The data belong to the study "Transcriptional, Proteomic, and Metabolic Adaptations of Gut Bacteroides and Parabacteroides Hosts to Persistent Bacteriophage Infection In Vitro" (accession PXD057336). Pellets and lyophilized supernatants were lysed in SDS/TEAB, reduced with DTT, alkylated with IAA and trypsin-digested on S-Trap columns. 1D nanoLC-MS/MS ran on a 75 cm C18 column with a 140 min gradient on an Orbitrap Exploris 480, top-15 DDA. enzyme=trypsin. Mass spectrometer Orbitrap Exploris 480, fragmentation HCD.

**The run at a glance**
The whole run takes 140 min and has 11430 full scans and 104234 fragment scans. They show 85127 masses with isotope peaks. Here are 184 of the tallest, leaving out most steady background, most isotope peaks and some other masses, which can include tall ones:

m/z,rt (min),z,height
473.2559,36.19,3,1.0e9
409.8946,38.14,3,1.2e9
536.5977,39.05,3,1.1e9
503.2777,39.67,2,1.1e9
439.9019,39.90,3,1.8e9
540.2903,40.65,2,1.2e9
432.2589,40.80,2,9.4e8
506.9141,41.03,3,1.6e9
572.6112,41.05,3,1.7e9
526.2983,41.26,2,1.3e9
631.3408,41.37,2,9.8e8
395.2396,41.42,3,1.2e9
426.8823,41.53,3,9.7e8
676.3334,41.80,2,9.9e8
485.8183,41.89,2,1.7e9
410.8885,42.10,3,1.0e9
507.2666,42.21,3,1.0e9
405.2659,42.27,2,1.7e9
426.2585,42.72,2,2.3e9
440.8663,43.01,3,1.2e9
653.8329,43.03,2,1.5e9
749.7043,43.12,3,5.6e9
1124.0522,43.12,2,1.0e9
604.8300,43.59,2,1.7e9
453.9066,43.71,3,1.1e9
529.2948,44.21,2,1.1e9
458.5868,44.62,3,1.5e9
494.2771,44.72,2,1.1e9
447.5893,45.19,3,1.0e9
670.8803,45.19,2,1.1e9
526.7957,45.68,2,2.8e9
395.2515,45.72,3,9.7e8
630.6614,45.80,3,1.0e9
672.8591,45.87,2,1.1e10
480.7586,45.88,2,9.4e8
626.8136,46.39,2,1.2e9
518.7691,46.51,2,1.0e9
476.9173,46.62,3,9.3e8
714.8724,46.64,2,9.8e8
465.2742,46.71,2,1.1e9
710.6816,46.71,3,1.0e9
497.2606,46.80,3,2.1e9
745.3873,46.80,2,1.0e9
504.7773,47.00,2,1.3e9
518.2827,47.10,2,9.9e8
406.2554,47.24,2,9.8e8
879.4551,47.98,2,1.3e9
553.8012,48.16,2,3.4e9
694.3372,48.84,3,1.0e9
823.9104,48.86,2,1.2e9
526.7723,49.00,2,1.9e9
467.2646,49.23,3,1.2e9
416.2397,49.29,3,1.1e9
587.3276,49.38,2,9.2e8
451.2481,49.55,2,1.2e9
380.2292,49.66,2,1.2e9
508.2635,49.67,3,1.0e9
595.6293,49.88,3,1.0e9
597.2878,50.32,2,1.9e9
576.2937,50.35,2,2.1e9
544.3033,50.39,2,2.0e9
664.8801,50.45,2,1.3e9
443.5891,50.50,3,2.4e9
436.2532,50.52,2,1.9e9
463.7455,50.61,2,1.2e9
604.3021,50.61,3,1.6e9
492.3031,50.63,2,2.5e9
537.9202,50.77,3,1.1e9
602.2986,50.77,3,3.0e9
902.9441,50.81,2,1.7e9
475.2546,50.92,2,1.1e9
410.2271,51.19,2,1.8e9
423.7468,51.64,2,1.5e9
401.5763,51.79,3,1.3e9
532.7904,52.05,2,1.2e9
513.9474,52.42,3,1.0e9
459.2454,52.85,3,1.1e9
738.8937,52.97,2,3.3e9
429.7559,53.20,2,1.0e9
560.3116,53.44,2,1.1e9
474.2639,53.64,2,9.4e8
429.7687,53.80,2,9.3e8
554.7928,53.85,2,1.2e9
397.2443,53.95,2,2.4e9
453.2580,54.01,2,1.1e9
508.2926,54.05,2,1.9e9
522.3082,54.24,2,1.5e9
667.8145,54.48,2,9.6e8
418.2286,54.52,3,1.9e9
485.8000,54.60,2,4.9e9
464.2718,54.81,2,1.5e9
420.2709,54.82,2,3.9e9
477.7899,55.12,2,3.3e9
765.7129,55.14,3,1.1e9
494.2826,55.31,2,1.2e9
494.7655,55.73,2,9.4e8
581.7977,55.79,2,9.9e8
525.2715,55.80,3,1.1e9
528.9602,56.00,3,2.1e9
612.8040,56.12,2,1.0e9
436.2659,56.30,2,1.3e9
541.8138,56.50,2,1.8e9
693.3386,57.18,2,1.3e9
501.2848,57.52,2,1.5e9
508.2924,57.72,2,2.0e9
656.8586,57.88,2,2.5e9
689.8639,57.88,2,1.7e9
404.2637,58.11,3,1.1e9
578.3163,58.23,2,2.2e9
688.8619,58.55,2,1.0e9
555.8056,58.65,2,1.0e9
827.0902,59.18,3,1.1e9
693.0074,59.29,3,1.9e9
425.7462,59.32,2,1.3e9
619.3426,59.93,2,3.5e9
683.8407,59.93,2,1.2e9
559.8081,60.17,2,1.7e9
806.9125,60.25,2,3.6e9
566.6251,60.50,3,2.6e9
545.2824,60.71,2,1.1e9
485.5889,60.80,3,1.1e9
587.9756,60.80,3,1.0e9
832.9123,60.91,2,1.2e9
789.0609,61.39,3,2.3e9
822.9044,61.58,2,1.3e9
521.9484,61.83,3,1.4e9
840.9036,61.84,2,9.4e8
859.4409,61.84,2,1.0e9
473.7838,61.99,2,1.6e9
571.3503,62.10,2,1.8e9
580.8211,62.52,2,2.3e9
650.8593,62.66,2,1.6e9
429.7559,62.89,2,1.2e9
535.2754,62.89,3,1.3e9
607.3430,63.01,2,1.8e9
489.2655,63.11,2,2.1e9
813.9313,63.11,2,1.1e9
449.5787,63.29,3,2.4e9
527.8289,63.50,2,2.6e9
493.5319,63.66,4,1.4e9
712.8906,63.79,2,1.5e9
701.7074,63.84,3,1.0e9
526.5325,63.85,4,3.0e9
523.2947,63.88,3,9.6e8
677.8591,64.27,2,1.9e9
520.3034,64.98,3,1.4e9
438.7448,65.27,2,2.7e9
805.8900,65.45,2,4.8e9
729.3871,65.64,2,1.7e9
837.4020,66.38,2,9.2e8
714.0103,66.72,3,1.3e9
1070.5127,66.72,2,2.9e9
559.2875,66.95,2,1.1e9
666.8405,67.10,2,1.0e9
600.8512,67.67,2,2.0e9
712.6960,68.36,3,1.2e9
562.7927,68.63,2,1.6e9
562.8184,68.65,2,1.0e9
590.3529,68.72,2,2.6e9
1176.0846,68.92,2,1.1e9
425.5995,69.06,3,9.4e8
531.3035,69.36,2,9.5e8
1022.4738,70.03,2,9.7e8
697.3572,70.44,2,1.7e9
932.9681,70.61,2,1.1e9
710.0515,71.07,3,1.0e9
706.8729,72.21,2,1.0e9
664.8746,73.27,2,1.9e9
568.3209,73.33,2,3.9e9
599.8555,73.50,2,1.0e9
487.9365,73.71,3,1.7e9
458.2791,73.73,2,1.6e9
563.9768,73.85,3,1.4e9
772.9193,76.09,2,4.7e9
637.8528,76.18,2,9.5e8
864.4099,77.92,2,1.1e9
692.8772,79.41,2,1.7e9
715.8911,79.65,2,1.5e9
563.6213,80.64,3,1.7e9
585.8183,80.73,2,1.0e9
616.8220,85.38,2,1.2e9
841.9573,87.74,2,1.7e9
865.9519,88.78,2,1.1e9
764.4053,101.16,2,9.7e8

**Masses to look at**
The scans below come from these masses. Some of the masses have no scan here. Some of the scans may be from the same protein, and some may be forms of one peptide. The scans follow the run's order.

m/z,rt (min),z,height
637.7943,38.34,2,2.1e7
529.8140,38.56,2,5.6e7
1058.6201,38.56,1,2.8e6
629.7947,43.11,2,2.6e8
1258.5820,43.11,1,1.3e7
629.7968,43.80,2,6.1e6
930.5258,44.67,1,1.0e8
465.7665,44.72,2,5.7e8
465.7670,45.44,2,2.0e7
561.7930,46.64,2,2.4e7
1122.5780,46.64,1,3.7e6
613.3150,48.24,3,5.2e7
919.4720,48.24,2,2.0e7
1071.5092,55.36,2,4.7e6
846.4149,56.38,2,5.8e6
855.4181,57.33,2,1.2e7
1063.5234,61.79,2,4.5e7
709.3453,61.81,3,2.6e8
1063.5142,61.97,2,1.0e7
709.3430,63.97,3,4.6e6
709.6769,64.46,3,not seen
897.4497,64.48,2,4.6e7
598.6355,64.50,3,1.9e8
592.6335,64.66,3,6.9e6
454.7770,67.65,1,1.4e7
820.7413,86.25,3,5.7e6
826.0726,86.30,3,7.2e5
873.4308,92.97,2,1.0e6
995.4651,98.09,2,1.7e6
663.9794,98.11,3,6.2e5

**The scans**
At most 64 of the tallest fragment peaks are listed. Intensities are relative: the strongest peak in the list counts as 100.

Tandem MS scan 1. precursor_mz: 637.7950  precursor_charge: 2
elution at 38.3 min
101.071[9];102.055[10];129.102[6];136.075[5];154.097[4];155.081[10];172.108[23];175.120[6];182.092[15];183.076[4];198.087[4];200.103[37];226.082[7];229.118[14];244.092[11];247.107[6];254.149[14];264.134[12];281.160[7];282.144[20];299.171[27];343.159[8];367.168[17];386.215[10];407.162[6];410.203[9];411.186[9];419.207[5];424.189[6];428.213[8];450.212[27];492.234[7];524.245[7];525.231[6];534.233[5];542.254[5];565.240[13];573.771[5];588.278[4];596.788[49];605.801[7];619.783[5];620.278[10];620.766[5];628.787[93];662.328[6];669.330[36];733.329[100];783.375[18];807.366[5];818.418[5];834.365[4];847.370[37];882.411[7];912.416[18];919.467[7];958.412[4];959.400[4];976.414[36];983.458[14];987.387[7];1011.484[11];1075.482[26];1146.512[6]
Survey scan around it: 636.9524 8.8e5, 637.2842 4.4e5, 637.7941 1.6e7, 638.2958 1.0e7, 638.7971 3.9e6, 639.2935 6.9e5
Top candidate: QAVENPADGAM[Oxidation]R
Confidence: confident, 99%
Source protein: DUF5017 domain-containing protein (DWZ32_12155, A0AB37MBX6, Bacteroides intestinalis)
Annotated peaks: 101.071 a1, 102.055 E immonium, 172.108 a2, 175.120 y1, 182.092 b2-H2O, 183.076 b2-NH3, 200.103 b2, 226.082 internal EN-H2O, 229.118 internal VE, 244.092 internal EN, 281.160 b3-H2O, 282.144 b3-NH3, 299.171 b3, 343.159 internal VEN, 367.168 y7²⁺, 386.215 y4-CH4SO, 410.203 b4-H2O, 411.186 b4-NH3, 424.189 y8²⁺, 428.213 b4, 450.212 y4, 524.245 b5-H2O, 525.231 b5-NH3, 542.254 b5, 565.240 y5, 628.787 p-H2O²⁺, 669.330 y7-CH4SO, 733.329 y7, 783.375 y8-CH4SO, 807.366 b8-H2O, 847.370 y8, 912.416 y9-CH4SO, 958.412 y9-H2O, 976.414 y9, 1011.484 y10-CH4SO, 1075.482 y10, 1146.512 y11

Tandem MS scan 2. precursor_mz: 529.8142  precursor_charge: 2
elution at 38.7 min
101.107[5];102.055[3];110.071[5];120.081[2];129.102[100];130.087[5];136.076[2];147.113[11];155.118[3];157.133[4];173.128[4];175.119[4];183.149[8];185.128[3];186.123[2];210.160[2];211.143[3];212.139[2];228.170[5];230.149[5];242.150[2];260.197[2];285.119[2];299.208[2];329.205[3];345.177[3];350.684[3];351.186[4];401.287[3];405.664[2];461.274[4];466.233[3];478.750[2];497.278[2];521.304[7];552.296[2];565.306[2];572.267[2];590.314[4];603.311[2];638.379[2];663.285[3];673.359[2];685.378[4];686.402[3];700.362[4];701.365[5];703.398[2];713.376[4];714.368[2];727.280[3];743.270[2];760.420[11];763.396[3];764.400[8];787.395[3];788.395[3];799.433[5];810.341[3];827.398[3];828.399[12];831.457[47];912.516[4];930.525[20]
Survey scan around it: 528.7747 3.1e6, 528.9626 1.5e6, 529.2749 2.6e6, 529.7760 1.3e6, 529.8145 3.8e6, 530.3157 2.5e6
Top candidate: KVAGLESNIK
Confidence: confident, 99%
Source protein: DUF5017 domain-containing protein (DWZ32_12155, A0AB37MBX6, Bacteroides intestinalis)
Annotated peaks: 101.107 a1, 102.055 E immonium, 129.102 y1-H2O, 130.087 y1-NH3, 147.113 y1, 210.160 b2-H2O, 211.143 b2-NH3, 228.170 b2, 242.150 internal AGL, 260.197 y2, 299.208 b3, 461.274 y4, 521.304 p-NH3²⁺, 590.314 y5, 703.398 y6, 760.420 y7, 799.433 b8, 831.457 y8, 912.516 b9, 930.525 y9

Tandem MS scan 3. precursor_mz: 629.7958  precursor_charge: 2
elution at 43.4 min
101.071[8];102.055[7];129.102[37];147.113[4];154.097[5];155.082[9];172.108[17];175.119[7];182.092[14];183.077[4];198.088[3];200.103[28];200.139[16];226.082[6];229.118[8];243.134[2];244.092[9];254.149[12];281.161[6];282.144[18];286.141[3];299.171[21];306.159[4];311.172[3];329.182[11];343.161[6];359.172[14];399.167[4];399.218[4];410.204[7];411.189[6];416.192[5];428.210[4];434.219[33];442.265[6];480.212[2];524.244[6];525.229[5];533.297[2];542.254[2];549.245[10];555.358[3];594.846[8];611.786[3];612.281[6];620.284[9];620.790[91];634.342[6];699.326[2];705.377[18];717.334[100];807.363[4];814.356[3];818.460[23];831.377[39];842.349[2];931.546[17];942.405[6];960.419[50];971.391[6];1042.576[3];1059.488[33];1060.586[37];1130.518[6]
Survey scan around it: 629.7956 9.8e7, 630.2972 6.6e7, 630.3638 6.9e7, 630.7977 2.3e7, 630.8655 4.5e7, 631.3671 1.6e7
Compared with scan 1, the neutral mass is about 16.00 Da lighter. Recurring here: that scan's b2, b3, b4, b5 and y1. Shifted by that mass, divided by the ion's charge: scan 1's y4 to 434.219, y5 to 549.245, y7 to 717.334, y7²⁺ to 359.172, y8 to 831.377.
Top candidate: QAVENPADGAMR
Confidence: confident, 99%
Source protein: DUF5017 domain-containing protein (DWZ32_12155, A0AB37MBX6, Bacteroides intestinalis)
Annotated peaks: 101.071 a1, 102.055 E immonium, 172.108 a2, 175.119 y1, 182.092 b2-H2O, 183.077 b2-NH3, 200.103 b2, 226.082 internal EN-H2O, 229.118 internal VE, 244.092 internal EN, 281.161 b3-H2O, 282.144 b3-NH3, 299.171 b3, 306.159 y2, 343.161 internal VEN, 359.172 y7²⁺, 410.204 b4-H2O, 411.189 b4-NH3, 416.192 y8²⁺, 428.210 b4, 434.219 y4, 524.244 b5-H2O, 525.229 b5-NH3, 542.254 b5, 549.245 y5, 620.284 y6, 620.790 p-H2O²⁺, 699.326 y7-H2O, 717.334 y7, 807.363 b8-H2O, 814.356 y8-NH3, 831.377 y8, 942.405 y9-H2O, 960.419 y9, 1059.488 y10, 1130.518 y11
Further peaks fit a co-eluting peptide: AKEIIATVSAEK, charge 2, m/z 630.36; its peaks: 147.113 y1, 200.139 b2, 329.182 b3, 442.265 b4, 533.297 y5, 634.342 y6, 705.377 y7, 818.460 y8, 931.546 y9, 1060.586 y10

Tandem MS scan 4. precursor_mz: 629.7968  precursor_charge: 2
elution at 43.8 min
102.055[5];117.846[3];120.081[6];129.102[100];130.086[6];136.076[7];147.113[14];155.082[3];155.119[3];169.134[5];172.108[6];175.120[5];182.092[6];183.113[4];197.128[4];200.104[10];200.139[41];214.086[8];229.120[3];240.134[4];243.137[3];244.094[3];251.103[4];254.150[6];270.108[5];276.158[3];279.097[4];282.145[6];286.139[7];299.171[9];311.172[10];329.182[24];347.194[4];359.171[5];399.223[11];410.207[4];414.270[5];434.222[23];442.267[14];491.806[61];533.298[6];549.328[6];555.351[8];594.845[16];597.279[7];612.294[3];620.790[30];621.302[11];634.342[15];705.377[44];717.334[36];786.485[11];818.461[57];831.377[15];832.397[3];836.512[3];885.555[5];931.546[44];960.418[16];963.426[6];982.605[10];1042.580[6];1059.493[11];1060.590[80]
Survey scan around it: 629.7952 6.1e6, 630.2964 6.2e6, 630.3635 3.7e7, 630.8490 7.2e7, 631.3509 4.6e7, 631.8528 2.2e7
The same precursor as scan 3 and at about the same time. The peaks in common include scan 3's b3, y1, y4, y7, y7²⁺, y8, y9 and y10.
Top candidate: QAVENPADGAMR
Confidence: confident, 99%
Source protein: DUF5017 domain-containing protein (DWZ32_12155, A0AB37MBX6, Bacteroides intestinalis)
Annotated peaks: 102.055 E immonium, 172.108 a2, 175.120 y1, 182.092 b2-H2O, 200.104 b2, 244.094 internal ADG, 282.145 b3-NH3, 299.171 b3, 359.171 y7²⁺, 410.207 b4-H2O, 434.222 y4, 620.790 p-H2O²⁺, 621.302 b6-H2O, 717.334 y7, 831.377 y8, 960.418 y9, 1059.493 y10
Further peaks fit a co-eluting peptide: AKEIIATVSAEK, charge 2, m/z 630.36; its peaks: 147.113 y1, 200.139 b2, 329.182 b3, 347.194 y3, 442.267 b4, 555.351 b5, 634.342 y6, 705.377 y7, 818.461 y8, 931.546 y9, 1060.590 y10

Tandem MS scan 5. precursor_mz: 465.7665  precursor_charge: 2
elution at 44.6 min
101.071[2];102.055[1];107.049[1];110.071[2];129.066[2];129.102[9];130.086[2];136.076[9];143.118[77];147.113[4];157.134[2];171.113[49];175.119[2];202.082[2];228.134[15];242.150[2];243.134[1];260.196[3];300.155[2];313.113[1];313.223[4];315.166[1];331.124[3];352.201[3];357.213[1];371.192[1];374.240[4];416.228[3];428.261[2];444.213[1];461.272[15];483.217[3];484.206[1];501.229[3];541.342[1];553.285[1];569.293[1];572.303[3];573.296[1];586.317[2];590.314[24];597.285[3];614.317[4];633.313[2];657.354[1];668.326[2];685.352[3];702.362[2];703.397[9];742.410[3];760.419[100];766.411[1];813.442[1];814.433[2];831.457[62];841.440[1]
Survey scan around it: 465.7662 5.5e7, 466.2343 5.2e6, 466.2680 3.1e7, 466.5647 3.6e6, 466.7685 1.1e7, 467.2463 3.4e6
Relative to scan 2, the neutral mass is about 128.10 Da lighter. Shared peaks include scan 2's y1, y2, y4, y5, y6, y7 and y8. Shifted by that mass: that scan's b3 to 171.113 (b2 here).
Top candidate: VAGLESNIK
Confidence: confident, 99%
Source protein: DUF5017 domain-containing protein (DWZ32_12155, A0AB37MBX6, Bacteroides intestinalis)
Annotated peaks: 101.071 internal AG-CO, 102.055 E immonium, 129.066 internal AG, 129.102 y1-H2O, 130.086 y1-NH3, 143.118 a2, 147.113 y1, 171.113 b2, 202.082 internal SN, 228.134 b3, 242.150 internal AGL, 243.134 internal LE, 260.196 y2, 300.155 internal GLE, 313.113 internal ESN-H2O, 315.166 internal SNI, 331.124 internal ESN, 352.201 y6²⁺, 357.213 y3-NH3, 371.192 internal AGLE, 374.240 y3, 416.228 y8²⁺, 461.272 y4, 572.303 y5-H2O, 590.314 y5, 703.397 y6, 742.410 y7-H2O, 760.419 y7, 766.411 b8-H2O, 813.442 y8-H2O, 814.433 y8-NH3, 831.457 y8

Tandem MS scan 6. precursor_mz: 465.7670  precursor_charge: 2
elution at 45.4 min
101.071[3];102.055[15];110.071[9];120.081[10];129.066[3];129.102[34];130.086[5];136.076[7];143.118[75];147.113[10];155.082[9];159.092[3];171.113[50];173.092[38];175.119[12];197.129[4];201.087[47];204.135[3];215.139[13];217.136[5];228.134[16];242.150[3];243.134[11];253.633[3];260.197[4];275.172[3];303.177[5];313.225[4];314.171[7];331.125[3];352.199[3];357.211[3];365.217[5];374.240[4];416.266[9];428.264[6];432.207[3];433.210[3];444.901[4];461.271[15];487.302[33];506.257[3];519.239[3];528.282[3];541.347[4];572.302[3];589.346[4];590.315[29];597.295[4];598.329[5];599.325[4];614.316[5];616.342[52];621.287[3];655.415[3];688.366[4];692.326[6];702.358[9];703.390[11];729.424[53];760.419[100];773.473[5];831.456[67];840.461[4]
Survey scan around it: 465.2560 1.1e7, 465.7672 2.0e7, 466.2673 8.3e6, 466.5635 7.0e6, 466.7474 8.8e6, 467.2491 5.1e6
The same precursor as scan 5. The peaks in common include that scan's y1, y2, y3, y4, y5, y6²⁺, y7 and y8.
Top candidate: VAGLESNIK
Confidence: confident, 99%
Source protein: DUF5017 domain-containing protein (DWZ32_12155, A0AB37MBX6, Bacteroides intestinalis)
Annotated peaks: 101.071 internal AG-CO, 102.055 E immonium, 129.066 internal AG, 129.102 y1-H2O, 130.086 y1-NH3, 143.118 a2, 147.113 y1, 171.113 b2, 215.139 internal LE-CO, 228.134 b3, 242.150 internal AGL, 243.134 internal LE, 260.197 y2, 331.125 internal ESN, 352.199 y6²⁺, 357.211 y3-NH3, 374.240 y3, 461.271 y4, 572.302 y5-H2O, 590.315 y5, 760.419 y7, 831.456 y8

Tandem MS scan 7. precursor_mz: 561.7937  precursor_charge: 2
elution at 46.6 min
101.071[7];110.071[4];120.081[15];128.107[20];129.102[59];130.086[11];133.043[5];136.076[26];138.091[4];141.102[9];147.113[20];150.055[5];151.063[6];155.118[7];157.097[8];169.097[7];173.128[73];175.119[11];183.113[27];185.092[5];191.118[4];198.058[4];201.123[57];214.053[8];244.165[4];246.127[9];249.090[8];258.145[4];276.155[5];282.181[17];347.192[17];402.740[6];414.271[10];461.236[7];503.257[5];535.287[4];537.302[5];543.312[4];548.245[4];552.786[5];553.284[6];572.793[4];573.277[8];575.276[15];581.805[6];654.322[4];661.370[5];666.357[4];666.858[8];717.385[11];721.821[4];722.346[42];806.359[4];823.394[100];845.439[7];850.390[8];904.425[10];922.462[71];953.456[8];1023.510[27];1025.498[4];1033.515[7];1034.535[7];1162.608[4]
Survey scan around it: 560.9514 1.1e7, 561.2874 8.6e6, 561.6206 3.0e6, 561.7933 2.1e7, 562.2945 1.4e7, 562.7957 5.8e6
Top candidate: VTVTFNNAEK
Confidence: confident, 99%
Source protein: DUF5017 domain-containing protein (DWZ32_12155, A0AB37MBX6, Bacteroides intestinalis)
Annotated peaks: 120.081 F immonium, 129.102 y1-H2O, 130.086 y1-NH3, 147.113 y1, 173.128 a2, 183.113 b2-H2O, 201.123 b2, 258.145 y2-H2O, 276.155 y2, 282.181 b3-H2O, 347.192 y3, 461.236 y4, 503.257 y9-H2O²⁺, 552.786 p-H2O²⁺, 553.284 p-NH3²⁺, 575.276 y5, 722.346 y6, 823.394 y7, 922.462 y8, 1023.510 y9

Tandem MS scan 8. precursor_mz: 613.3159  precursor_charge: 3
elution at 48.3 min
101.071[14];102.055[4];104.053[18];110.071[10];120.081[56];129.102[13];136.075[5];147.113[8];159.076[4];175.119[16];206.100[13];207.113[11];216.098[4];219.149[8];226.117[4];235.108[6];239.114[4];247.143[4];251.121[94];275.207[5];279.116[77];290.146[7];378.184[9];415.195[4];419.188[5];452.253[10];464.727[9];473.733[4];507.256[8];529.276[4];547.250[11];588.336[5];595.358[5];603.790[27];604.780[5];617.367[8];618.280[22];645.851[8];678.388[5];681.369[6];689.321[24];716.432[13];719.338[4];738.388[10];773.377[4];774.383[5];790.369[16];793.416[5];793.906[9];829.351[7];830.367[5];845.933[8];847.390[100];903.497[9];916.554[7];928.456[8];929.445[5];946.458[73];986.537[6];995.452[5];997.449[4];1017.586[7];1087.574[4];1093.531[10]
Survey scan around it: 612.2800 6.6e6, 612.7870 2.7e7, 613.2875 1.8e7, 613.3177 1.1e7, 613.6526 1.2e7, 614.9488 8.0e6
Top candidate: FSQNADGTTSIVNVEKK
Confidence: confident, 99%
Source protein: DUF5017 domain-containing protein (DWZ32_12155, A0AB37MBX6, Bacteroides intestinalis)
Annotated peaks: 101.071 Q immonium, 102.055 E immonium, 120.081 F immonium, 129.102 y1-H2O, 147.113 y1, 207.113 a2, 235.108 b2, 275.207 y2, 588.336 y11²⁺, 617.367 y5, 645.851 y12²⁺, 681.369 y13²⁺, 716.432 y6, 738.388 y14²⁺, 793.416 y15-H2O²⁺, 793.906 y15-NH3²⁺, 845.933 y16²⁺, 916.554 y8, 1017.586 y9
Further peaks fit a co-eluting peptide: MFVGTAAQEDR, charge 2, m/z 612.79; its peaks: 175.119 y1, 279.116 b2, 290.146 y2, 378.184 b3, 419.188 y3, 547.250 y4, 689.321 y6, 790.369 y7, 847.390 y8, 946.458 y9, 1093.531 y10

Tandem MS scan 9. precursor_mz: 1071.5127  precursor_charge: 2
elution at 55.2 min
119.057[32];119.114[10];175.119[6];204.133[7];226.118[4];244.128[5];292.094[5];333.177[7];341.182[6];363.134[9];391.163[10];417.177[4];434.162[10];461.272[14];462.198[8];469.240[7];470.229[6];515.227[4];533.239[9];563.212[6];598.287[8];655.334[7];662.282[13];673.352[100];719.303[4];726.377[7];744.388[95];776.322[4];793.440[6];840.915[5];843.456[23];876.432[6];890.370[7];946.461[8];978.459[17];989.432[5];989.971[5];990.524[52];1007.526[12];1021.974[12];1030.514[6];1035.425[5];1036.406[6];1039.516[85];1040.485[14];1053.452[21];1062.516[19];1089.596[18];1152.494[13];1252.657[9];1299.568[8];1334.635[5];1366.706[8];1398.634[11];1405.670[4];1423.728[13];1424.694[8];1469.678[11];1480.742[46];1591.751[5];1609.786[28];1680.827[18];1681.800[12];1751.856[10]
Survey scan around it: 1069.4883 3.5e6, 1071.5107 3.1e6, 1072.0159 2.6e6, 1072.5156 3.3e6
Top candidate: VSGM[Oxidation]AAEGGNYVFVAPDKEGK
Confidence: confident, 99%
Source protein: DUF5017 domain-containing protein (DWZ32_12155, A0AB37MBX6, Bacteroides intestinalis)
Annotated peaks: 204.133 y2, 226.118 b3-H2O, 244.128 b3, 292.094 internal SGM[Oxidation], 333.177 y3, 341.182 internal PDK, 363.134 internal SGM[Oxidation]A, 391.163 b4, 461.272 y4, 462.198 b5, 469.240 b6-CH4SO, 515.227 b6-H2O, 533.239 b6, 598.287 b7-CH4SO, 655.334 y6-H2O, 662.282 b7, 673.352 y6, 719.303 b8, 726.377 y7-H2O, 744.388 y7, 776.322 b9, 840.915 y16²⁺, 843.456 y8, 876.432 y17²⁺, 890.370 b10, 946.461 y19-CH4SO²⁺, 978.459 y19²⁺, 989.432 b11-CH4SO, 990.524 y9, 1021.974 y20²⁺, 1035.425 b11-H2O, 1036.406 b11-NH3, 1039.516 p-CH4SO²⁺, 1062.516 p-H2O²⁺, 1089.596 y10, 1152.494 b12, 1252.657 y11, 1299.568 b13, 1334.635 b14-CH4SO, 1366.706 y12, 1398.634 b14, 1405.670 b15-CH4SO, 1423.728 y13, 1469.678 b15, 1480.742 y14, 1609.786 y15, 1680.827 y16, 1751.856 y17

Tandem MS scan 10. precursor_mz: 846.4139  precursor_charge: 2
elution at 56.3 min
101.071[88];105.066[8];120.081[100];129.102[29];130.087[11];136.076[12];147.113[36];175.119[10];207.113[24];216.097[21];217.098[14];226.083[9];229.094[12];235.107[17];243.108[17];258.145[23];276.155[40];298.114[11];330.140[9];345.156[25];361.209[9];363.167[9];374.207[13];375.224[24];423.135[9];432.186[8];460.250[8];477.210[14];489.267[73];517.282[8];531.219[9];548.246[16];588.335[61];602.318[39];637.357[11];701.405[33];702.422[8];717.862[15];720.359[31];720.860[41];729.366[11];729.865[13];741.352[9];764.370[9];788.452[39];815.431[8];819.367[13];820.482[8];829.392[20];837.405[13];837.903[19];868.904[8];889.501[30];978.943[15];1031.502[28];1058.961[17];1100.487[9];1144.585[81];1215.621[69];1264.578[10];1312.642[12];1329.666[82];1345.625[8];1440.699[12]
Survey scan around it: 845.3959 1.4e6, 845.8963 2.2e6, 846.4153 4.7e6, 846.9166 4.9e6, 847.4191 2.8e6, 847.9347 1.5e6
Top candidate: FSQNAD[Dehydrated]GTTSIVNVEK
Confidence: tentative, 50%
Next best: FSQNADGT[Dehydrated]TSIVNVEK - doubtful, 35%
The site of the modification is ambiguous.
Source protein: DUF5017 domain-containing protein (DWZ32_12155, A0AB37MBX6, Bacteroides intestinalis)
Annotated peaks, taking the likeliest candidate: 101.071 Q immonium, 120.081 F immonium, 129.102 y1-H2O, 130.087 y1-NH3, 147.113 y1, 207.113 a2, 216.097 internal SQ, 217.098 b2-H2O, 226.083 internal AD[Dehydrated]G, 235.107 b2, 243.108 internal QN, 258.145 y2-H2O, 276.155 y2, 330.140 internal SQN, 345.156 b3-H2O, 363.167 b3, 375.224 y3, 477.210 b4, 489.267 y4, 531.219 b5-NH3, 548.246 b5, 588.335 y5, 720.359 y14-H2O²⁺, 720.860 y14-H2O²⁺ iso1, 729.366 y14²⁺, 729.865 y14²⁺ iso1, 764.370 y15-NH3²⁺, 788.452 y7, 837.405 p-H2O²⁺, 837.903 p-NH3²⁺, 889.501 y8, 1144.585 y11, 1215.621 y12, 1312.642 y13-NH3, 1329.666 y13, 1440.699 y14-NH3

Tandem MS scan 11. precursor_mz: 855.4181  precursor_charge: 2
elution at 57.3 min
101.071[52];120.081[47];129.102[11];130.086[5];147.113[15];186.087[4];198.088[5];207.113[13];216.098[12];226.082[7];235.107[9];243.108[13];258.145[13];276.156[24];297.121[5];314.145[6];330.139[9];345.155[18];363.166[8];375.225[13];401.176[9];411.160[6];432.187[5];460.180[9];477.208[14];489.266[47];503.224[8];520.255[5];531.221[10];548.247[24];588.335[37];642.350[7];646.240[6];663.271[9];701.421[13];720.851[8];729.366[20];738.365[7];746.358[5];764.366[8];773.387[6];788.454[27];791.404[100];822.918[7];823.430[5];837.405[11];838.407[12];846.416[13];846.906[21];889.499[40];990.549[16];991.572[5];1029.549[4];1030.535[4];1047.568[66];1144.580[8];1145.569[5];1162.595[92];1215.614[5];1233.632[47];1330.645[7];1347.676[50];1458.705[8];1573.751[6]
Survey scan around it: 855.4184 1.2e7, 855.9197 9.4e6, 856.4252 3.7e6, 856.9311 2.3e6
Against scan 8, this peptide measures about 128.10 Da lighter. Shared peaks include scan 8's b2 and y1. Moved by the same mass: that scan's y5 to 489.266 (y4 here), y6 to 588.335 (y5 here), y8 to 788.454 (y7 here), y9 to 889.499 (y8 here).
Top candidate: FSQNADGTTSIVNVEK
Confidence: confident, 99%
Source protein: DUF5017 domain-containing protein (DWZ32_12155, A0AB37MBX6, Bacteroides intestinalis)
Annotated peaks: 101.071 Q immonium, 120.081 F immonium, 129.102 y1-H2O, 130.086 y1-NH3, 147.113 y1, 186.087 internal NA, 198.088 internal SQ-H2O, 207.113 a2, 216.098 internal SQ, 235.107 b2, 243.108 internal QN, 258.145 y2-H2O, 276.156 y2, 314.145 internal QNA, 330.139 internal SQN, 345.155 b3-H2O, 363.166 b3, 375.225 y3, 401.176 internal SQNA, 460.180 b4-NH3, 477.208 b4, 489.266 y4, 520.255 a5, 531.221 b5-NH3, 548.247 b5, 588.335 y5, 663.271 b6, 701.421 y6, 729.366 y14-H2O²⁺, 738.365 y14²⁺, 788.454 y7, 846.416 p-H2O²⁺, 846.906 p-NH3²⁺, 889.499 y8, 990.549 y9, 1029.549 y10-H2O, 1030.535 y10-NH3, 1047.568 y10, 1144.580 y11-H2O, 1145.569 y11-NH3, 1162.595 y11, 1215.614 y12-H2O, 1233.632 y12, 1330.645 y13-NH3, 1347.676 y13, 1458.705 y14-NH3

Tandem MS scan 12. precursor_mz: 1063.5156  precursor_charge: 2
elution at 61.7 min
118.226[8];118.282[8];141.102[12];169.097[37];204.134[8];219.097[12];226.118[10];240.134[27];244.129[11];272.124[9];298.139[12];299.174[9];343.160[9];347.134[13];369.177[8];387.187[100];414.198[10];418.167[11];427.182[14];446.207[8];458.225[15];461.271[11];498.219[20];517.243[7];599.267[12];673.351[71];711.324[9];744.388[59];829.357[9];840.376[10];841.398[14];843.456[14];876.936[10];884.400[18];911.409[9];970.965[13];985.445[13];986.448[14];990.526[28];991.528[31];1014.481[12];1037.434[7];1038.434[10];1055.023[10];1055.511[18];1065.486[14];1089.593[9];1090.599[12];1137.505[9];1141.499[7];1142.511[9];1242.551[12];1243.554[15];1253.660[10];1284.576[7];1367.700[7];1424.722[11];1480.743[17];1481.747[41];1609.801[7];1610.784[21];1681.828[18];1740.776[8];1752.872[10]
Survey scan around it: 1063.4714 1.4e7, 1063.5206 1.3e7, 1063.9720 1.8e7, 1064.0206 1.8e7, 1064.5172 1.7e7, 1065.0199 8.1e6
Against scan 9, the neutral mass is about 15.99 Da lighter. The peaks in common include that scan's y2, y4, y6, y7, y8, y9, y10 and y14. Shifted by that mass: that scan's b5 to 446.207, b6 to 517.243.
Top candidate: VSGMAAEGGNYVFVAPDKEGK
Confidence: confident, 99%
Source protein: DUF5017 domain-containing protein (DWZ32_12155, A0AB37MBX6, Bacteroides intestinalis)
Annotated peaks: 169.097 b2-H2O, 204.134 y2, 226.118 b3-H2O, 244.129 b3, 272.124 internal AAE, 446.207 b5, 461.271 y4, 517.243 b6, 673.351 y6, 744.388 y7, 843.456 y8, 990.526 y9, 991.528 y9 iso1, 1037.434 b11, 1089.593 y10, 1090.599 y10 iso1, 1480.743 y14
Further peaks fit a co-eluting peptide: AAAEAPAEEATETPAEEAPAAE, charge 2, m/z 1063.46; its peaks: 219.097 y2, 343.160 b4, 387.187 y4, 414.198 b5, 458.225 y5, 840.376 b9, 884.400 y9, 911.409 b10, 985.445 y10, 1141.499 b12, 1242.551 b13

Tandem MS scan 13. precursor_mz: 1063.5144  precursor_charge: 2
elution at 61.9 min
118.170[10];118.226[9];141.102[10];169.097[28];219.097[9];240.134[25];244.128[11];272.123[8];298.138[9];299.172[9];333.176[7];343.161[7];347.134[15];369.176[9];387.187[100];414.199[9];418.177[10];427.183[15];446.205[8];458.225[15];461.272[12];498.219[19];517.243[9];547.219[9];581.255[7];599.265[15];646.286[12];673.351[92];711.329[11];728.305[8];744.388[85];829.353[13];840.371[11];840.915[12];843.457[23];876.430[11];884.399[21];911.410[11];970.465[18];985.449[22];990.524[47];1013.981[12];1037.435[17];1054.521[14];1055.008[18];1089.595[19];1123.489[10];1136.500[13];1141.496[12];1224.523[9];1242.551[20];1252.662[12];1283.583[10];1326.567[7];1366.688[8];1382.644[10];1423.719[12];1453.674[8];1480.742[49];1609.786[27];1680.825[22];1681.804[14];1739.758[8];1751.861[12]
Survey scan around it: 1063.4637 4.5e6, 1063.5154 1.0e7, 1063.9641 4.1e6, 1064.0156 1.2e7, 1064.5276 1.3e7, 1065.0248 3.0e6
Same precursor as scan 12 and at about the same time. The peaks in common include scan 12's b11, y4, y6, y7, y8, y9, y10 and y14.
Top candidate: VSGMAAEGGNYVFVAPDKEGK
Confidence: confident, 99%
Source protein: DUF5017 domain-containing protein (DWZ32_12155, A0AB37MBX6, Bacteroides intestinalis)
Annotated peaks: 169.097 b2-H2O, 244.128 b3, 272.123 internal AAE, 333.176 y3, 446.205 b5, 461.272 y4, 517.243 b6, 646.286 b7, 673.351 y6, 744.388 y7, 840.915 y16²⁺, 843.457 y8, 876.430 y17²⁺, 970.465 y19²⁺, 990.524 y9, 1013.981 y20²⁺, 1037.435 b11, 1055.008 p-NH3²⁺, 1089.595 y10, 1136.500 b12, 1252.662 y11, 1283.583 b13, 1366.688 y12, 1382.644 b14, 1423.719 y13, 1453.674 b15, 1480.742 y14, 1609.786 y15, 1680.825 y16, 1751.861 y17
Further peaks fit a co-eluting peptide: AAAEAPAEEATETPAEEAPAAE, charge 2, m/z 1063.46; its peaks: 219.097 y2, 343.161 b4, 387.187 y4, 414.199 b5, 458.225 y5, 711.329 b8, 840.371 b9, 884.399 y9, 911.410 b10, 985.449 y10, 1141.496 b12, 1242.551 b13, 1739.758 b18

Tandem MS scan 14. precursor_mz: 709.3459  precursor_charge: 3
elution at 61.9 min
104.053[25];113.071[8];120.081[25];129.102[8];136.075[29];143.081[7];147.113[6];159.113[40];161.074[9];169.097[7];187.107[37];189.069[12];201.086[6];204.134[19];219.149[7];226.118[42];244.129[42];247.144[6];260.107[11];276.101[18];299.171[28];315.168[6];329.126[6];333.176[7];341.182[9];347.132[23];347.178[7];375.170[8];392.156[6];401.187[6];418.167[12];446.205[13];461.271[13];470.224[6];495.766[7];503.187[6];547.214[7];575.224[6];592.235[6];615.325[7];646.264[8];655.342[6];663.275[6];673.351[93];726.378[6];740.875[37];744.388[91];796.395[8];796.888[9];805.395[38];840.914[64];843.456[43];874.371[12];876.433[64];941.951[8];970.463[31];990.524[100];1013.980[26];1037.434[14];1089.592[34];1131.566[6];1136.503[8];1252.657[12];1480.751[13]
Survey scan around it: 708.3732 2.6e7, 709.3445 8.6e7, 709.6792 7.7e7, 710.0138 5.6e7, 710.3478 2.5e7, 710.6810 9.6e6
Same neutral mass as scan 12, at another charge and at about the same time. Shared peaks include that scan's y2, y4, y6, y7, y8, y9, y10 and y14.
Top candidate: VSGMAAEGGNYVFVAPDKEGK
Confidence: confident, 99%
Source protein: DUF5017 domain-containing protein (DWZ32_12155, A0AB37MBX6, Bacteroides intestinalis)
Annotated peaks: 104.053 M immonium, 120.081 F immonium, 129.102 y1-H2O, 136.075 Y immonium, 143.081 internal AA, 147.113 y1, 159.113 a2, 161.074 internal GM-CO, 169.097 b2-H2O, 187.107 b2, 189.069 internal GM, 201.086 internal AE, 204.134 y2, 219.149 internal VF-CO, 226.118 b3-H2O, 244.129 b3, 247.144 internal VF, 260.107 internal GMA, 276.101 internal SGM, 315.168 y3-H2O, 333.176 y3, 341.182 internal PDK, 375.170 b4, 392.156 internal GGNY, 446.205 b5, 461.271 y4, 470.224 internal PDKE, 495.766 y9²⁺, 655.342 y6-H2O, 673.351 y6, 726.378 y7-H2O, 740.875 y14²⁺, 744.388 y7, 796.395 y15-H2O²⁺, 796.888 y15-NH3²⁺, 805.395 y15²⁺, 840.914 y16²⁺, 843.456 y8, 874.371 b10, 876.433 y17²⁺, 941.951 y18²⁺, 970.463 y19²⁺, 990.524 y9, 1013.980 y20²⁺, 1037.434 b11, 1089.592 y10, 1136.503 b12, 1252.657 y11, 1480.751 y14

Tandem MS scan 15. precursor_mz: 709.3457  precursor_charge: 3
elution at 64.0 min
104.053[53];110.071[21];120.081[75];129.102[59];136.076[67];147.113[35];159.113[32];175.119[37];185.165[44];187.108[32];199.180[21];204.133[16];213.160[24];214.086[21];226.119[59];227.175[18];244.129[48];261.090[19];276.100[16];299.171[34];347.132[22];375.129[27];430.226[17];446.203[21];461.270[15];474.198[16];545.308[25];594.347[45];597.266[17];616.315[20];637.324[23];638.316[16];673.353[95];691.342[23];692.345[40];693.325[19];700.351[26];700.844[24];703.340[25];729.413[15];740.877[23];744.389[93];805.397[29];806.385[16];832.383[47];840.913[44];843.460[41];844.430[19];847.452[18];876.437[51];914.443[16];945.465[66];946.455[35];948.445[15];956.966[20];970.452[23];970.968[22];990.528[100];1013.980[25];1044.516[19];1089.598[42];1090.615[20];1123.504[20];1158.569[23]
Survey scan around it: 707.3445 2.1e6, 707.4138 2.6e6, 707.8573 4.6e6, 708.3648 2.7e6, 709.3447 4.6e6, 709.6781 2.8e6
The same precursor as scan 14, but 2 min later. Shared peaks include scan 14's y9, y10, y14²⁺, y15²⁺, y16²⁺, y17²⁺, y19²⁺ and y20²⁺.
Top candidate: VSGMAAEGGNYVFVAPDKEGK
Confidence: confident, 99%
Source protein: DUF5017 domain-containing protein (DWZ32_12155, A0AB37MBX6, Bacteroides intestinalis)
Annotated peaks: 104.053 M immonium, 120.081 F immonium, 129.102 y1-H2O, 136.076 Y immonium, 147.113 y1, 159.113 a2, 187.108 b2, 204.133 y2, 226.119 b3-H2O, 244.129 b3, 276.100 internal SGM, 446.203 b5, 461.270 y4, 545.308 y10²⁺, 673.353 y6, 703.340 p-H2O³⁺, 740.877 y14²⁺, 744.389 y7, 805.397 y15²⁺, 840.913 y16²⁺, 843.460 y8, 876.437 y17²⁺, 970.452 y19²⁺, 990.528 y9, 1013.980 y20²⁺, 1089.598 y10

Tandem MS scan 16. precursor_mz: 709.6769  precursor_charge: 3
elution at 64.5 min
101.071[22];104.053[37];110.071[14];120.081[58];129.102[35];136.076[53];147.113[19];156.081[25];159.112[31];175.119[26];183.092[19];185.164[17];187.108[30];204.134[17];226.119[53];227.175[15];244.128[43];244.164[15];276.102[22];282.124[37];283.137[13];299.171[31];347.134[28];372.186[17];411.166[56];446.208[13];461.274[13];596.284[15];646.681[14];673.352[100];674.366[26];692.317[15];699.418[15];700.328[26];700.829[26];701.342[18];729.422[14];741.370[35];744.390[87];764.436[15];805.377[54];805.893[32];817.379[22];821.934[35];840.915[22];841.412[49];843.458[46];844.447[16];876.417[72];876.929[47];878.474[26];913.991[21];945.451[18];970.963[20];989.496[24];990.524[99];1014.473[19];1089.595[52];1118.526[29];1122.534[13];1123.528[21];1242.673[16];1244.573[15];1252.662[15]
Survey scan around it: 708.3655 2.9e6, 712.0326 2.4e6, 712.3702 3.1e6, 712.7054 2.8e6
Relative to scan 12, the neutral mass is about 0.99 Da heavier. Recurring here: scan 12's b5, y2, y4, y6, y7, y8, y9 and y10.
Top candidate: VSGMAAEGGN[Deamidated]YVFVAPDKEGK
Confidence: fairly confident, 90%
Source protein: DUF5017 domain-containing protein (DWZ32_12155, A0AB37MBX6, Bacteroides intestinalis)
Annotated peaks: 104.053 M immonium, 120.081 F immonium, 129.102 y1-H2O, 136.076 Y immonium, 147.113 y1, 159.112 a2, 187.108 b2, 204.134 y2, 226.119 b3-H2O, 244.128 b3, 276.102 internal SGM, 446.208 b5, 461.274 y4, 673.352 y6, 741.370 y14²⁺, 744.390 y7, 805.893 y15²⁺, 841.412 y16²⁺, 843.458 y8, 876.929 y17²⁺, 970.963 y19²⁺, 990.524 y9, 1014.473 y20²⁺, 1089.595 y10, 1252.662 y11

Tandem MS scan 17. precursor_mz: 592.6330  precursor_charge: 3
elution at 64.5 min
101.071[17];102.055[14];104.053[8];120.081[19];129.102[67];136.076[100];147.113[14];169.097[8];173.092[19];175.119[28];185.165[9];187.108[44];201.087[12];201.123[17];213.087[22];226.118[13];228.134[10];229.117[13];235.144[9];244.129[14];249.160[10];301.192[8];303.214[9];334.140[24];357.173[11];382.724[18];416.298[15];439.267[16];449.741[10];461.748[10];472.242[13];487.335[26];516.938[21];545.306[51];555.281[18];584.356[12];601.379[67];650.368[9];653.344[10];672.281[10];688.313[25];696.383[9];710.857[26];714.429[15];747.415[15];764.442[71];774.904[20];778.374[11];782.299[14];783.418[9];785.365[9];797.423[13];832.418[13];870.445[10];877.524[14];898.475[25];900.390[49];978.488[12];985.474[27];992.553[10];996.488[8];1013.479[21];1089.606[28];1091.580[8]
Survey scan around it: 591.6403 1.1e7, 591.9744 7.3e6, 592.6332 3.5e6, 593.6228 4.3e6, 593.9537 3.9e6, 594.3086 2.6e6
Top candidate: DVQNVELSLAD[Dehydrated]GDYKK
Confidence: doubtful, 15%
Next best: DVQNVELSLADGD[Dehydrated]YKK - doubtful, 15%
The site of the modification is ambiguous.
Source protein: DUF5017 domain-containing protein (DWZ32_12155, A0AB37MBX6, Bacteroides intestinalis), if the peptide is right
Annotated peaks, taking the likeliest candidate: 101.071 Q immonium, 102.055 E immonium, 129.102 y1-H2O, 136.076 Y immonium, 147.113 y1, 187.108 a2, 778.374 y7, 978.488 y9, 1091.580 y10

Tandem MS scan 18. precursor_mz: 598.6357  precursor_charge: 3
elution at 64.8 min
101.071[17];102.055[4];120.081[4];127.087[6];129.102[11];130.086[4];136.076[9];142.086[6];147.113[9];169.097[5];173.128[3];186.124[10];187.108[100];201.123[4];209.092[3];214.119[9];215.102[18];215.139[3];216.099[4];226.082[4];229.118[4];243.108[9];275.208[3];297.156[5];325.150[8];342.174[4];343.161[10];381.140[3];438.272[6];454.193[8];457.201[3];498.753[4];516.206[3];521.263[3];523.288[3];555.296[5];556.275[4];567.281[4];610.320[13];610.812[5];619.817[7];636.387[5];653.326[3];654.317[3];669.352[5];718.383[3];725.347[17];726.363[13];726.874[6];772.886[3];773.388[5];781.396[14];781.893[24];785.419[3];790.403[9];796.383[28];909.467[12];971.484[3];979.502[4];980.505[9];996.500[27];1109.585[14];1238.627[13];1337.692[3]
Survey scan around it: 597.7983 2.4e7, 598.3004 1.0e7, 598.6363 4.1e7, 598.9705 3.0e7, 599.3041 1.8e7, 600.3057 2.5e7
Top candidate: DVQNVELSLADGDYKK
Confidence: confident, 99%
Source protein: DUF5017 domain-containing protein (DWZ32_12155, A0AB37MBX6, Bacteroides intestinalis)
Annotated peaks: 101.071 Q immonium, 102.055 E immonium, 129.102 y1-H2O, 130.086 y1-NH3, 136.076 Y immonium, 147.113 y1, 173.128 internal LS-CO, 186.124 internal NV-CO, 187.108 a2, 201.123 internal LS, 214.119 internal NV, 215.102 b2, 229.118 internal VE, 243.108 internal QN, 275.208 y2, 325.150 b3-H2O, 343.161 b3, 438.272 y3, 457.201 b4, 498.753 y9²⁺, 555.296 y10²⁺, 556.275 b5, 610.320 y5, 610.812 y11-H2O²⁺, 619.817 y11²⁺, 669.352 y12²⁺, 725.347 y6, 781.396 y14-H2O²⁺, 781.893 y14-NH3²⁺, 790.403 y14²⁺, 796.383 y7, 909.467 y8, 980.505 b9-H2O, 996.500 y9, 1109.585 y10, 1238.627 y11, 1337.692 y12

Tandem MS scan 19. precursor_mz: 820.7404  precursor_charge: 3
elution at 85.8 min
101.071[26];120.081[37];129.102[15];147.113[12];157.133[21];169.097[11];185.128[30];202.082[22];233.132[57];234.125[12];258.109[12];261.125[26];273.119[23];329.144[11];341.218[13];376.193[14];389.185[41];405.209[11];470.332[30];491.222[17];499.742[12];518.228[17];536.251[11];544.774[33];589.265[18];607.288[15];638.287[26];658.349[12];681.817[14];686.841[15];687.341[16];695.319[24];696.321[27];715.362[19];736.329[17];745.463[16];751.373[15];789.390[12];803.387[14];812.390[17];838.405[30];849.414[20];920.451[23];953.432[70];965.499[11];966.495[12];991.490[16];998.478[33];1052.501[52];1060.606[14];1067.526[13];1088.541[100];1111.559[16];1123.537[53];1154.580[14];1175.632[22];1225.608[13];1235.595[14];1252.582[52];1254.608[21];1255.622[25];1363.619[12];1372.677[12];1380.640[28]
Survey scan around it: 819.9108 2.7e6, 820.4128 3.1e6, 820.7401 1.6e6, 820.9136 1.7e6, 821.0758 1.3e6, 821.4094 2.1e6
Top candidate: LAASKEDPEGINFPAALEAMGSNK
Confidence: confident, 99%
Source protein: DUF5017 domain-containing protein (DWZ32_12155, A0AB37MBX6, Bacteroides intestinalis)
Annotated peaks: 120.081 F immonium, 129.102 y1-H2O, 147.113 y1, 157.133 a2, 185.128 b2, 405.209 y4, 499.742 b10²⁺, 536.251 y5, 544.774 y11²⁺, 607.288 y6, 686.841 b13²⁺, 687.341 b13²⁺ iso1, 715.362 b7, 736.329 y7, 751.373 y15-H2O²⁺, 849.414 y8, 920.451 y9, 991.490 y10, 998.478 b10, 1088.541 y11, 1111.559 b11, 1225.608 b12, 1372.677 b13
Further peaks fit a co-eluting peptide: M[Oxidation]LQEAVDSLFDNSR, charge 2, m/z 820.88; its peaks: 261.125 b2, 376.193 y3, 389.185 b3, 491.222 y4, 518.228 b4, 589.265 b5, 638.287 y5, 838.405 y7, 953.432 y8, 1052.501 y9, 1123.537 y10, 1252.582 y11, 1380.640 y12

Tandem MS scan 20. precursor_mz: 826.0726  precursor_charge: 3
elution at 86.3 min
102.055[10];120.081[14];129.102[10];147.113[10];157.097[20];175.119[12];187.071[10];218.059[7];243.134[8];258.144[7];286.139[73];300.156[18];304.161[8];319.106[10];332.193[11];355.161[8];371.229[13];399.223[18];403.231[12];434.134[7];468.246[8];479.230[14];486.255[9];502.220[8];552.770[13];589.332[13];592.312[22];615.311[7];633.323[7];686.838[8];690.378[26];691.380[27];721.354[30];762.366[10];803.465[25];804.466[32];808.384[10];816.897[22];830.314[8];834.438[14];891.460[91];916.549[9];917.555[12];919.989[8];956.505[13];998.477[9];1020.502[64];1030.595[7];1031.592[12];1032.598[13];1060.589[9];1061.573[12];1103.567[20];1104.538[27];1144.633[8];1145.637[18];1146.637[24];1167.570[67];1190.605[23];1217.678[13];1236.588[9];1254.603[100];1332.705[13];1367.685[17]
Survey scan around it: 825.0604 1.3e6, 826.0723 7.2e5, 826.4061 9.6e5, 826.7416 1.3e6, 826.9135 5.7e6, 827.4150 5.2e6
Compared with scan 19, the neutral mass is about 16.00 Da heavier. Shared peaks include that scan's b10, b13²⁺ and y1. Shifted by that mass, divided by the ion's charge: scan 19's y11 to 1104.538, y11²⁺ to 552.770.
Top candidate: LAASKEDPEGINFPAALEAM[Oxidation]GSNK
Confidence: tentative, 60%
Source protein: DUF5017 domain-containing protein (DWZ32_12155, A0AB37MBX6, Bacteroides intestinalis), if the peptide is right
Annotated peaks: 102.055 E immonium, 120.081 F immonium, 129.102 y1-H2O, 147.113 y1, 552.770 y11²⁺, 686.838 b13²⁺, 762.366 b15-NH3²⁺, 998.477 b10, 1104.538 y11
Further peaks fit a co-eluting peptide: VGELSFEGLELM[Oxidation]NAK, charge 2, m/z 826.91; its peaks: 157.097 b2, 286.139 b3, 332.193 y3, 399.223 b4, 479.230 y4, 486.255 b5, 592.312 y5, 633.323 b6, 721.354 y6, 834.438 y7, 891.460 y8, 1020.502 y9, 1167.570 y10, 1254.603 y11, 1367.685 y12

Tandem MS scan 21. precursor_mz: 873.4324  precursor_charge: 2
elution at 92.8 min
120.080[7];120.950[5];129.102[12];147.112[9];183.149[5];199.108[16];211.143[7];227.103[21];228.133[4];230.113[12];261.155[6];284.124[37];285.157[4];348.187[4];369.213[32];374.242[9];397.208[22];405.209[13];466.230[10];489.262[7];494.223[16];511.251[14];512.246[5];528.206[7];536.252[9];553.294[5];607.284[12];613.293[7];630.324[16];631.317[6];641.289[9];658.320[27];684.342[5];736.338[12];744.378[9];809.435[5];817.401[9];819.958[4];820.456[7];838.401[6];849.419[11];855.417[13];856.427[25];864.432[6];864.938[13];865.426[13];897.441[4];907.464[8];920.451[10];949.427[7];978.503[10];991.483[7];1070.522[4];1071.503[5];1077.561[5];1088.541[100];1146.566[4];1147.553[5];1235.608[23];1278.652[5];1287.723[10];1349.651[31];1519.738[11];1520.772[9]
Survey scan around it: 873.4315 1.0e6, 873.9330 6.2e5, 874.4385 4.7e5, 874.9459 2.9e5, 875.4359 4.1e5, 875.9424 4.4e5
Against scan 19, the neutral mass is about 714.35 Da lighter. The peaks in common include that scan's y1, y4, y5, y6, y8, y9, y10 and y11. Shifted by that mass: scan 19's b10 to 284.124 (b3 here), b11 to 397.208 (b4 here), b12 to 511.251 (b5 here), b13 to 658.320 (b6 here).
Top candidate: PEGINFPAALEAMGSNK
Confidence: confident, 99%
Source protein: DUF5017 domain-containing protein (DWZ32_12155, A0AB37MBX6, Bacteroides intestinalis)
Annotated peaks: 120.080 F immonium, 129.102 y1-H2O, 147.112 y1, 199.108 a2, 227.103 b2, 228.133 internal IN, 261.155 y2, 284.124 b3, 285.157 internal GIN, 348.187 y3, 369.213 a4, 397.208 b4, 405.209 y4, 494.223 b5-NH3, 511.251 b5, 536.252 y5, 553.294 internal PAALEA, 607.284 y6, 630.324 a6, 641.289 b6-NH3, 658.320 b6, 849.419 y8, 864.432 p-H2O²⁺, 897.441 b9, 920.451 y9, 991.483 y10, 1070.522 y11-H2O, 1071.503 y11-NH3, 1088.541 y11, 1235.608 y12, 1349.651 y13

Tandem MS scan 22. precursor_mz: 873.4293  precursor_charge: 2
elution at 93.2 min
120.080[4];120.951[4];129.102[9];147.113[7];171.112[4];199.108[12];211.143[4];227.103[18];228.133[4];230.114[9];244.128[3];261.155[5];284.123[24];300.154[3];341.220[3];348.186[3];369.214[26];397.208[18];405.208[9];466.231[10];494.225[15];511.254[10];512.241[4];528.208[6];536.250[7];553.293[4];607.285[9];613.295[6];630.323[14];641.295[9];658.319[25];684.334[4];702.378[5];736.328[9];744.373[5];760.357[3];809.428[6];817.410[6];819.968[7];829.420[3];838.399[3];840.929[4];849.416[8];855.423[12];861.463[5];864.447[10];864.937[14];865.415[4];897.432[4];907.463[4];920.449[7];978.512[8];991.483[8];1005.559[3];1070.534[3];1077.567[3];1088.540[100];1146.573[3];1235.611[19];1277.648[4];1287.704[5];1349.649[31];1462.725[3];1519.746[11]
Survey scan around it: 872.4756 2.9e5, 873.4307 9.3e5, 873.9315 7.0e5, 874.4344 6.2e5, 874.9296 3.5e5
Same precursor as scan 21 and at about the same time. Recurring here: that scan's y5, y6, y8, y9, y10, y11, y12 and y13.
Top candidate: PEGINFPAALEAMGSNK
Confidence: confident, 99%
Source protein: DUF5017 domain-containing protein (DWZ32_12155, A0AB37MBX6, Bacteroides intestinalis)
Annotated peaks: 120.080 F immonium, 129.102 y1-H2O, 147.113 y1, 171.112 internal GI, 199.108 a2, 227.103 b2, 228.133 internal IN, 244.128 y2-NH3, 261.155 y2, 284.123 b3, 300.154 internal EGI, 348.186 y3, 369.214 a4, 397.208 b4, 405.208 y4, 494.225 b5-NH3, 511.254 b5, 536.250 y5, 553.293 internal PAALEA, 607.285 y6, 630.323 a6, 641.295 b6-NH3, 658.319 b6, 736.328 y7, 849.416 y8, 920.449 y9, 991.483 y10, 1070.534 y11-H2O, 1088.540 y11, 1235.611 y12, 1349.649 y13, 1462.725 y14, 1519.746 y15

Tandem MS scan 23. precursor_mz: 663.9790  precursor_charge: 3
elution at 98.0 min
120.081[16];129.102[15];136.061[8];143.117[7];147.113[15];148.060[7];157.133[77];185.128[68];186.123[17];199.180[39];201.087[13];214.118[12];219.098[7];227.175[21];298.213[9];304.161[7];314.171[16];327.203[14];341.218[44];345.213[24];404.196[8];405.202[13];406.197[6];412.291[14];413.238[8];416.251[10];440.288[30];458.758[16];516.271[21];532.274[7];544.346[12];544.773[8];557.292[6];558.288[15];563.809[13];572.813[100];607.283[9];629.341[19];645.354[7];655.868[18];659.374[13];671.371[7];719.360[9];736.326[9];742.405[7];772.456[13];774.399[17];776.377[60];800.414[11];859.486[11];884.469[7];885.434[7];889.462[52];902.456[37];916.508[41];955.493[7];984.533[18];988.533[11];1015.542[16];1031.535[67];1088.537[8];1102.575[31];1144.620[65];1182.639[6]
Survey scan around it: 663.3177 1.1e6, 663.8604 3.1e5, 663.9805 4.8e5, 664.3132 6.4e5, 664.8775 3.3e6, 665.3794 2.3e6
Relative to scan 21, the neutral mass is about 244.06 Da heavier. The peaks in common include that scan's y1, y4, y6 and y11.
Top candidate: EDPEGINFPAALEAMGSNK
Confidence: fairly confident, 90%
Source protein: DUF5017 domain-containing protein (DWZ32_12155, A0AB37MBX6, Bacteroides intestinalis)
Annotated peaks: 120.081 F immonium, 129.102 y1-H2O, 147.113 y1, 405.202 y4, 544.773 y11²⁺, 607.283 y6, 736.326 y7, 1088.537 y11
Further peaks fit a co-eluting peptide: IINVLGSDGKLAE, charge 2, m/z 664.87; its peaks: 148.060 y1, 219.098 y2, 227.175 b2, 341.218 b3, 440.288 b4, 776.377 y8, 889.462 y9, 988.533 y10, 1102.575 y11

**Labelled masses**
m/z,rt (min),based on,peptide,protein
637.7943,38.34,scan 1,QAVENPADGAM[Oxidation]R,DUF5017 domain-containing protein (A0AB37MBX6)
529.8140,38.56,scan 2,KVAGLESNIK,DUF5017 domain-containing protein (A0AB37MBX6)
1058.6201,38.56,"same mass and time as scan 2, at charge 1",KVAGLESNIK,DUF5017 domain-containing protein (A0AB37MBX6)
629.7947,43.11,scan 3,QAVENPADGAMR,DUF5017 domain-containing protein (A0AB37MBX6)
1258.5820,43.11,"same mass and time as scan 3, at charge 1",QAVENPADGAMR,DUF5017 domain-containing protein (A0AB37MBX6)
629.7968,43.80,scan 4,QAVENPADGAMR,DUF5017 domain-containing protein (A0AB37MBX6)
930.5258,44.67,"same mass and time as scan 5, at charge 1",VAGLESNIK,DUF5017 domain-containing protein (A0AB37MBX6)
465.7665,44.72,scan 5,VAGLESNIK,DUF5017 domain-containing protein (A0AB37MBX6)
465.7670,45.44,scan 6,VAGLESNIK,DUF5017 domain-containing protein (A0AB37MBX6)
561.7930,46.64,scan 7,VTVTFNNAEK,DUF5017 domain-containing protein (A0AB37MBX6)
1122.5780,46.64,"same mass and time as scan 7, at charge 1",VTVTFNNAEK,DUF5017 domain-containing protein (A0AB37MBX6)
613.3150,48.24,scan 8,FSQNADGTTSIVNVEKK,DUF5017 domain-containing protein (A0AB37MBX6)
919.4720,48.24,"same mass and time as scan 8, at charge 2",FSQNADGTTSIVNVEKK,DUF5017 domain-containing protein (A0AB37MBX6)
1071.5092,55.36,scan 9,VSGM[Oxidation]AAEGGNYVFVAPDKEGK,DUF5017 domain-containing protein (A0AB37MBX6)
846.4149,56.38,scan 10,FSQNAD[Dehydrated]GTTSIVNVEK (site uncertain),DUF5017 domain-containing protein (A0AB37MBX6)
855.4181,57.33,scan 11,FSQNADGTTSIVNVEK,DUF5017 domain-containing protein (A0AB37MBX6)
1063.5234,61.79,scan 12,VSGMAAEGGNYVFVAPDKEGK,DUF5017 domain-containing protein (A0AB37MBX6)
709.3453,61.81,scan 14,VSGMAAEGGNYVFVAPDKEGK,DUF5017 domain-containing protein (A0AB37MBX6)
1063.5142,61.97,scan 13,VSGMAAEGGNYVFVAPDKEGK,DUF5017 domain-containing protein (A0AB37MBX6)
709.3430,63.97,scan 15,VSGMAAEGGNYVFVAPDKEGK,DUF5017 domain-containing protein (A0AB37MBX6)
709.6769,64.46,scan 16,VSGMAAEGGN[Deamidated]YVFVAPDKEGK,DUF5017 domain-containing protein (A0AB37MBX6)
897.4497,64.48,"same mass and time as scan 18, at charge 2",DVQNVELSLADGDYKK,DUF5017 domain-containing protein (A0AB37MBX6)
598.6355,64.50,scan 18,DVQNVELSLADGDYKK,DUF5017 domain-containing protein (A0AB37MBX6)
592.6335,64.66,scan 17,DVQNVELSLAD[Dehydrated]GDYKK (only a guess),"DUF5017 domain-containing protein (A0AB37MBX6), if the peptide is right"
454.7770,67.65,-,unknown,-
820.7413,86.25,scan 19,LAASKEDPEGINFPAALEAMGSNK,DUF5017 domain-containing protein (A0AB37MBX6)
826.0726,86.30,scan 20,LAASKEDPEGINFPAALEAM[Oxidation]GSNK (uncertain),"DUF5017 domain-containing protein (A0AB37MBX6), if the peptide is right"
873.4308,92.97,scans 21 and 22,PEGINFPAALEAMGSNK,DUF5017 domain-containing protein (A0AB37MBX6)
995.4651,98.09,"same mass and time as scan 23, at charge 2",EDPEGINFPAALEAMGSNK,DUF5017 domain-containing protein (A0AB37MBX6)
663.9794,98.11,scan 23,EDPEGINFPAALEAMGSNK,DUF5017 domain-containing protein (A0AB37MBX6)

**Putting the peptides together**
- Scans 1, 2, 3, 4, 5, 6, 7, 8, 9, 10, 11, 12, 13, 14, 15, 16, 18, 19, 21, 22 and 23: 11 peptides of DUF5017 domain-containing protein (DWZ32_12155, A0AB37MBX6, Bacteroides intestinalis). These scans cover residues 37-85, 114-123, 171-182, 208-228 and 308-324 of its 814 residues. Scans 17 and 20 may belong here too.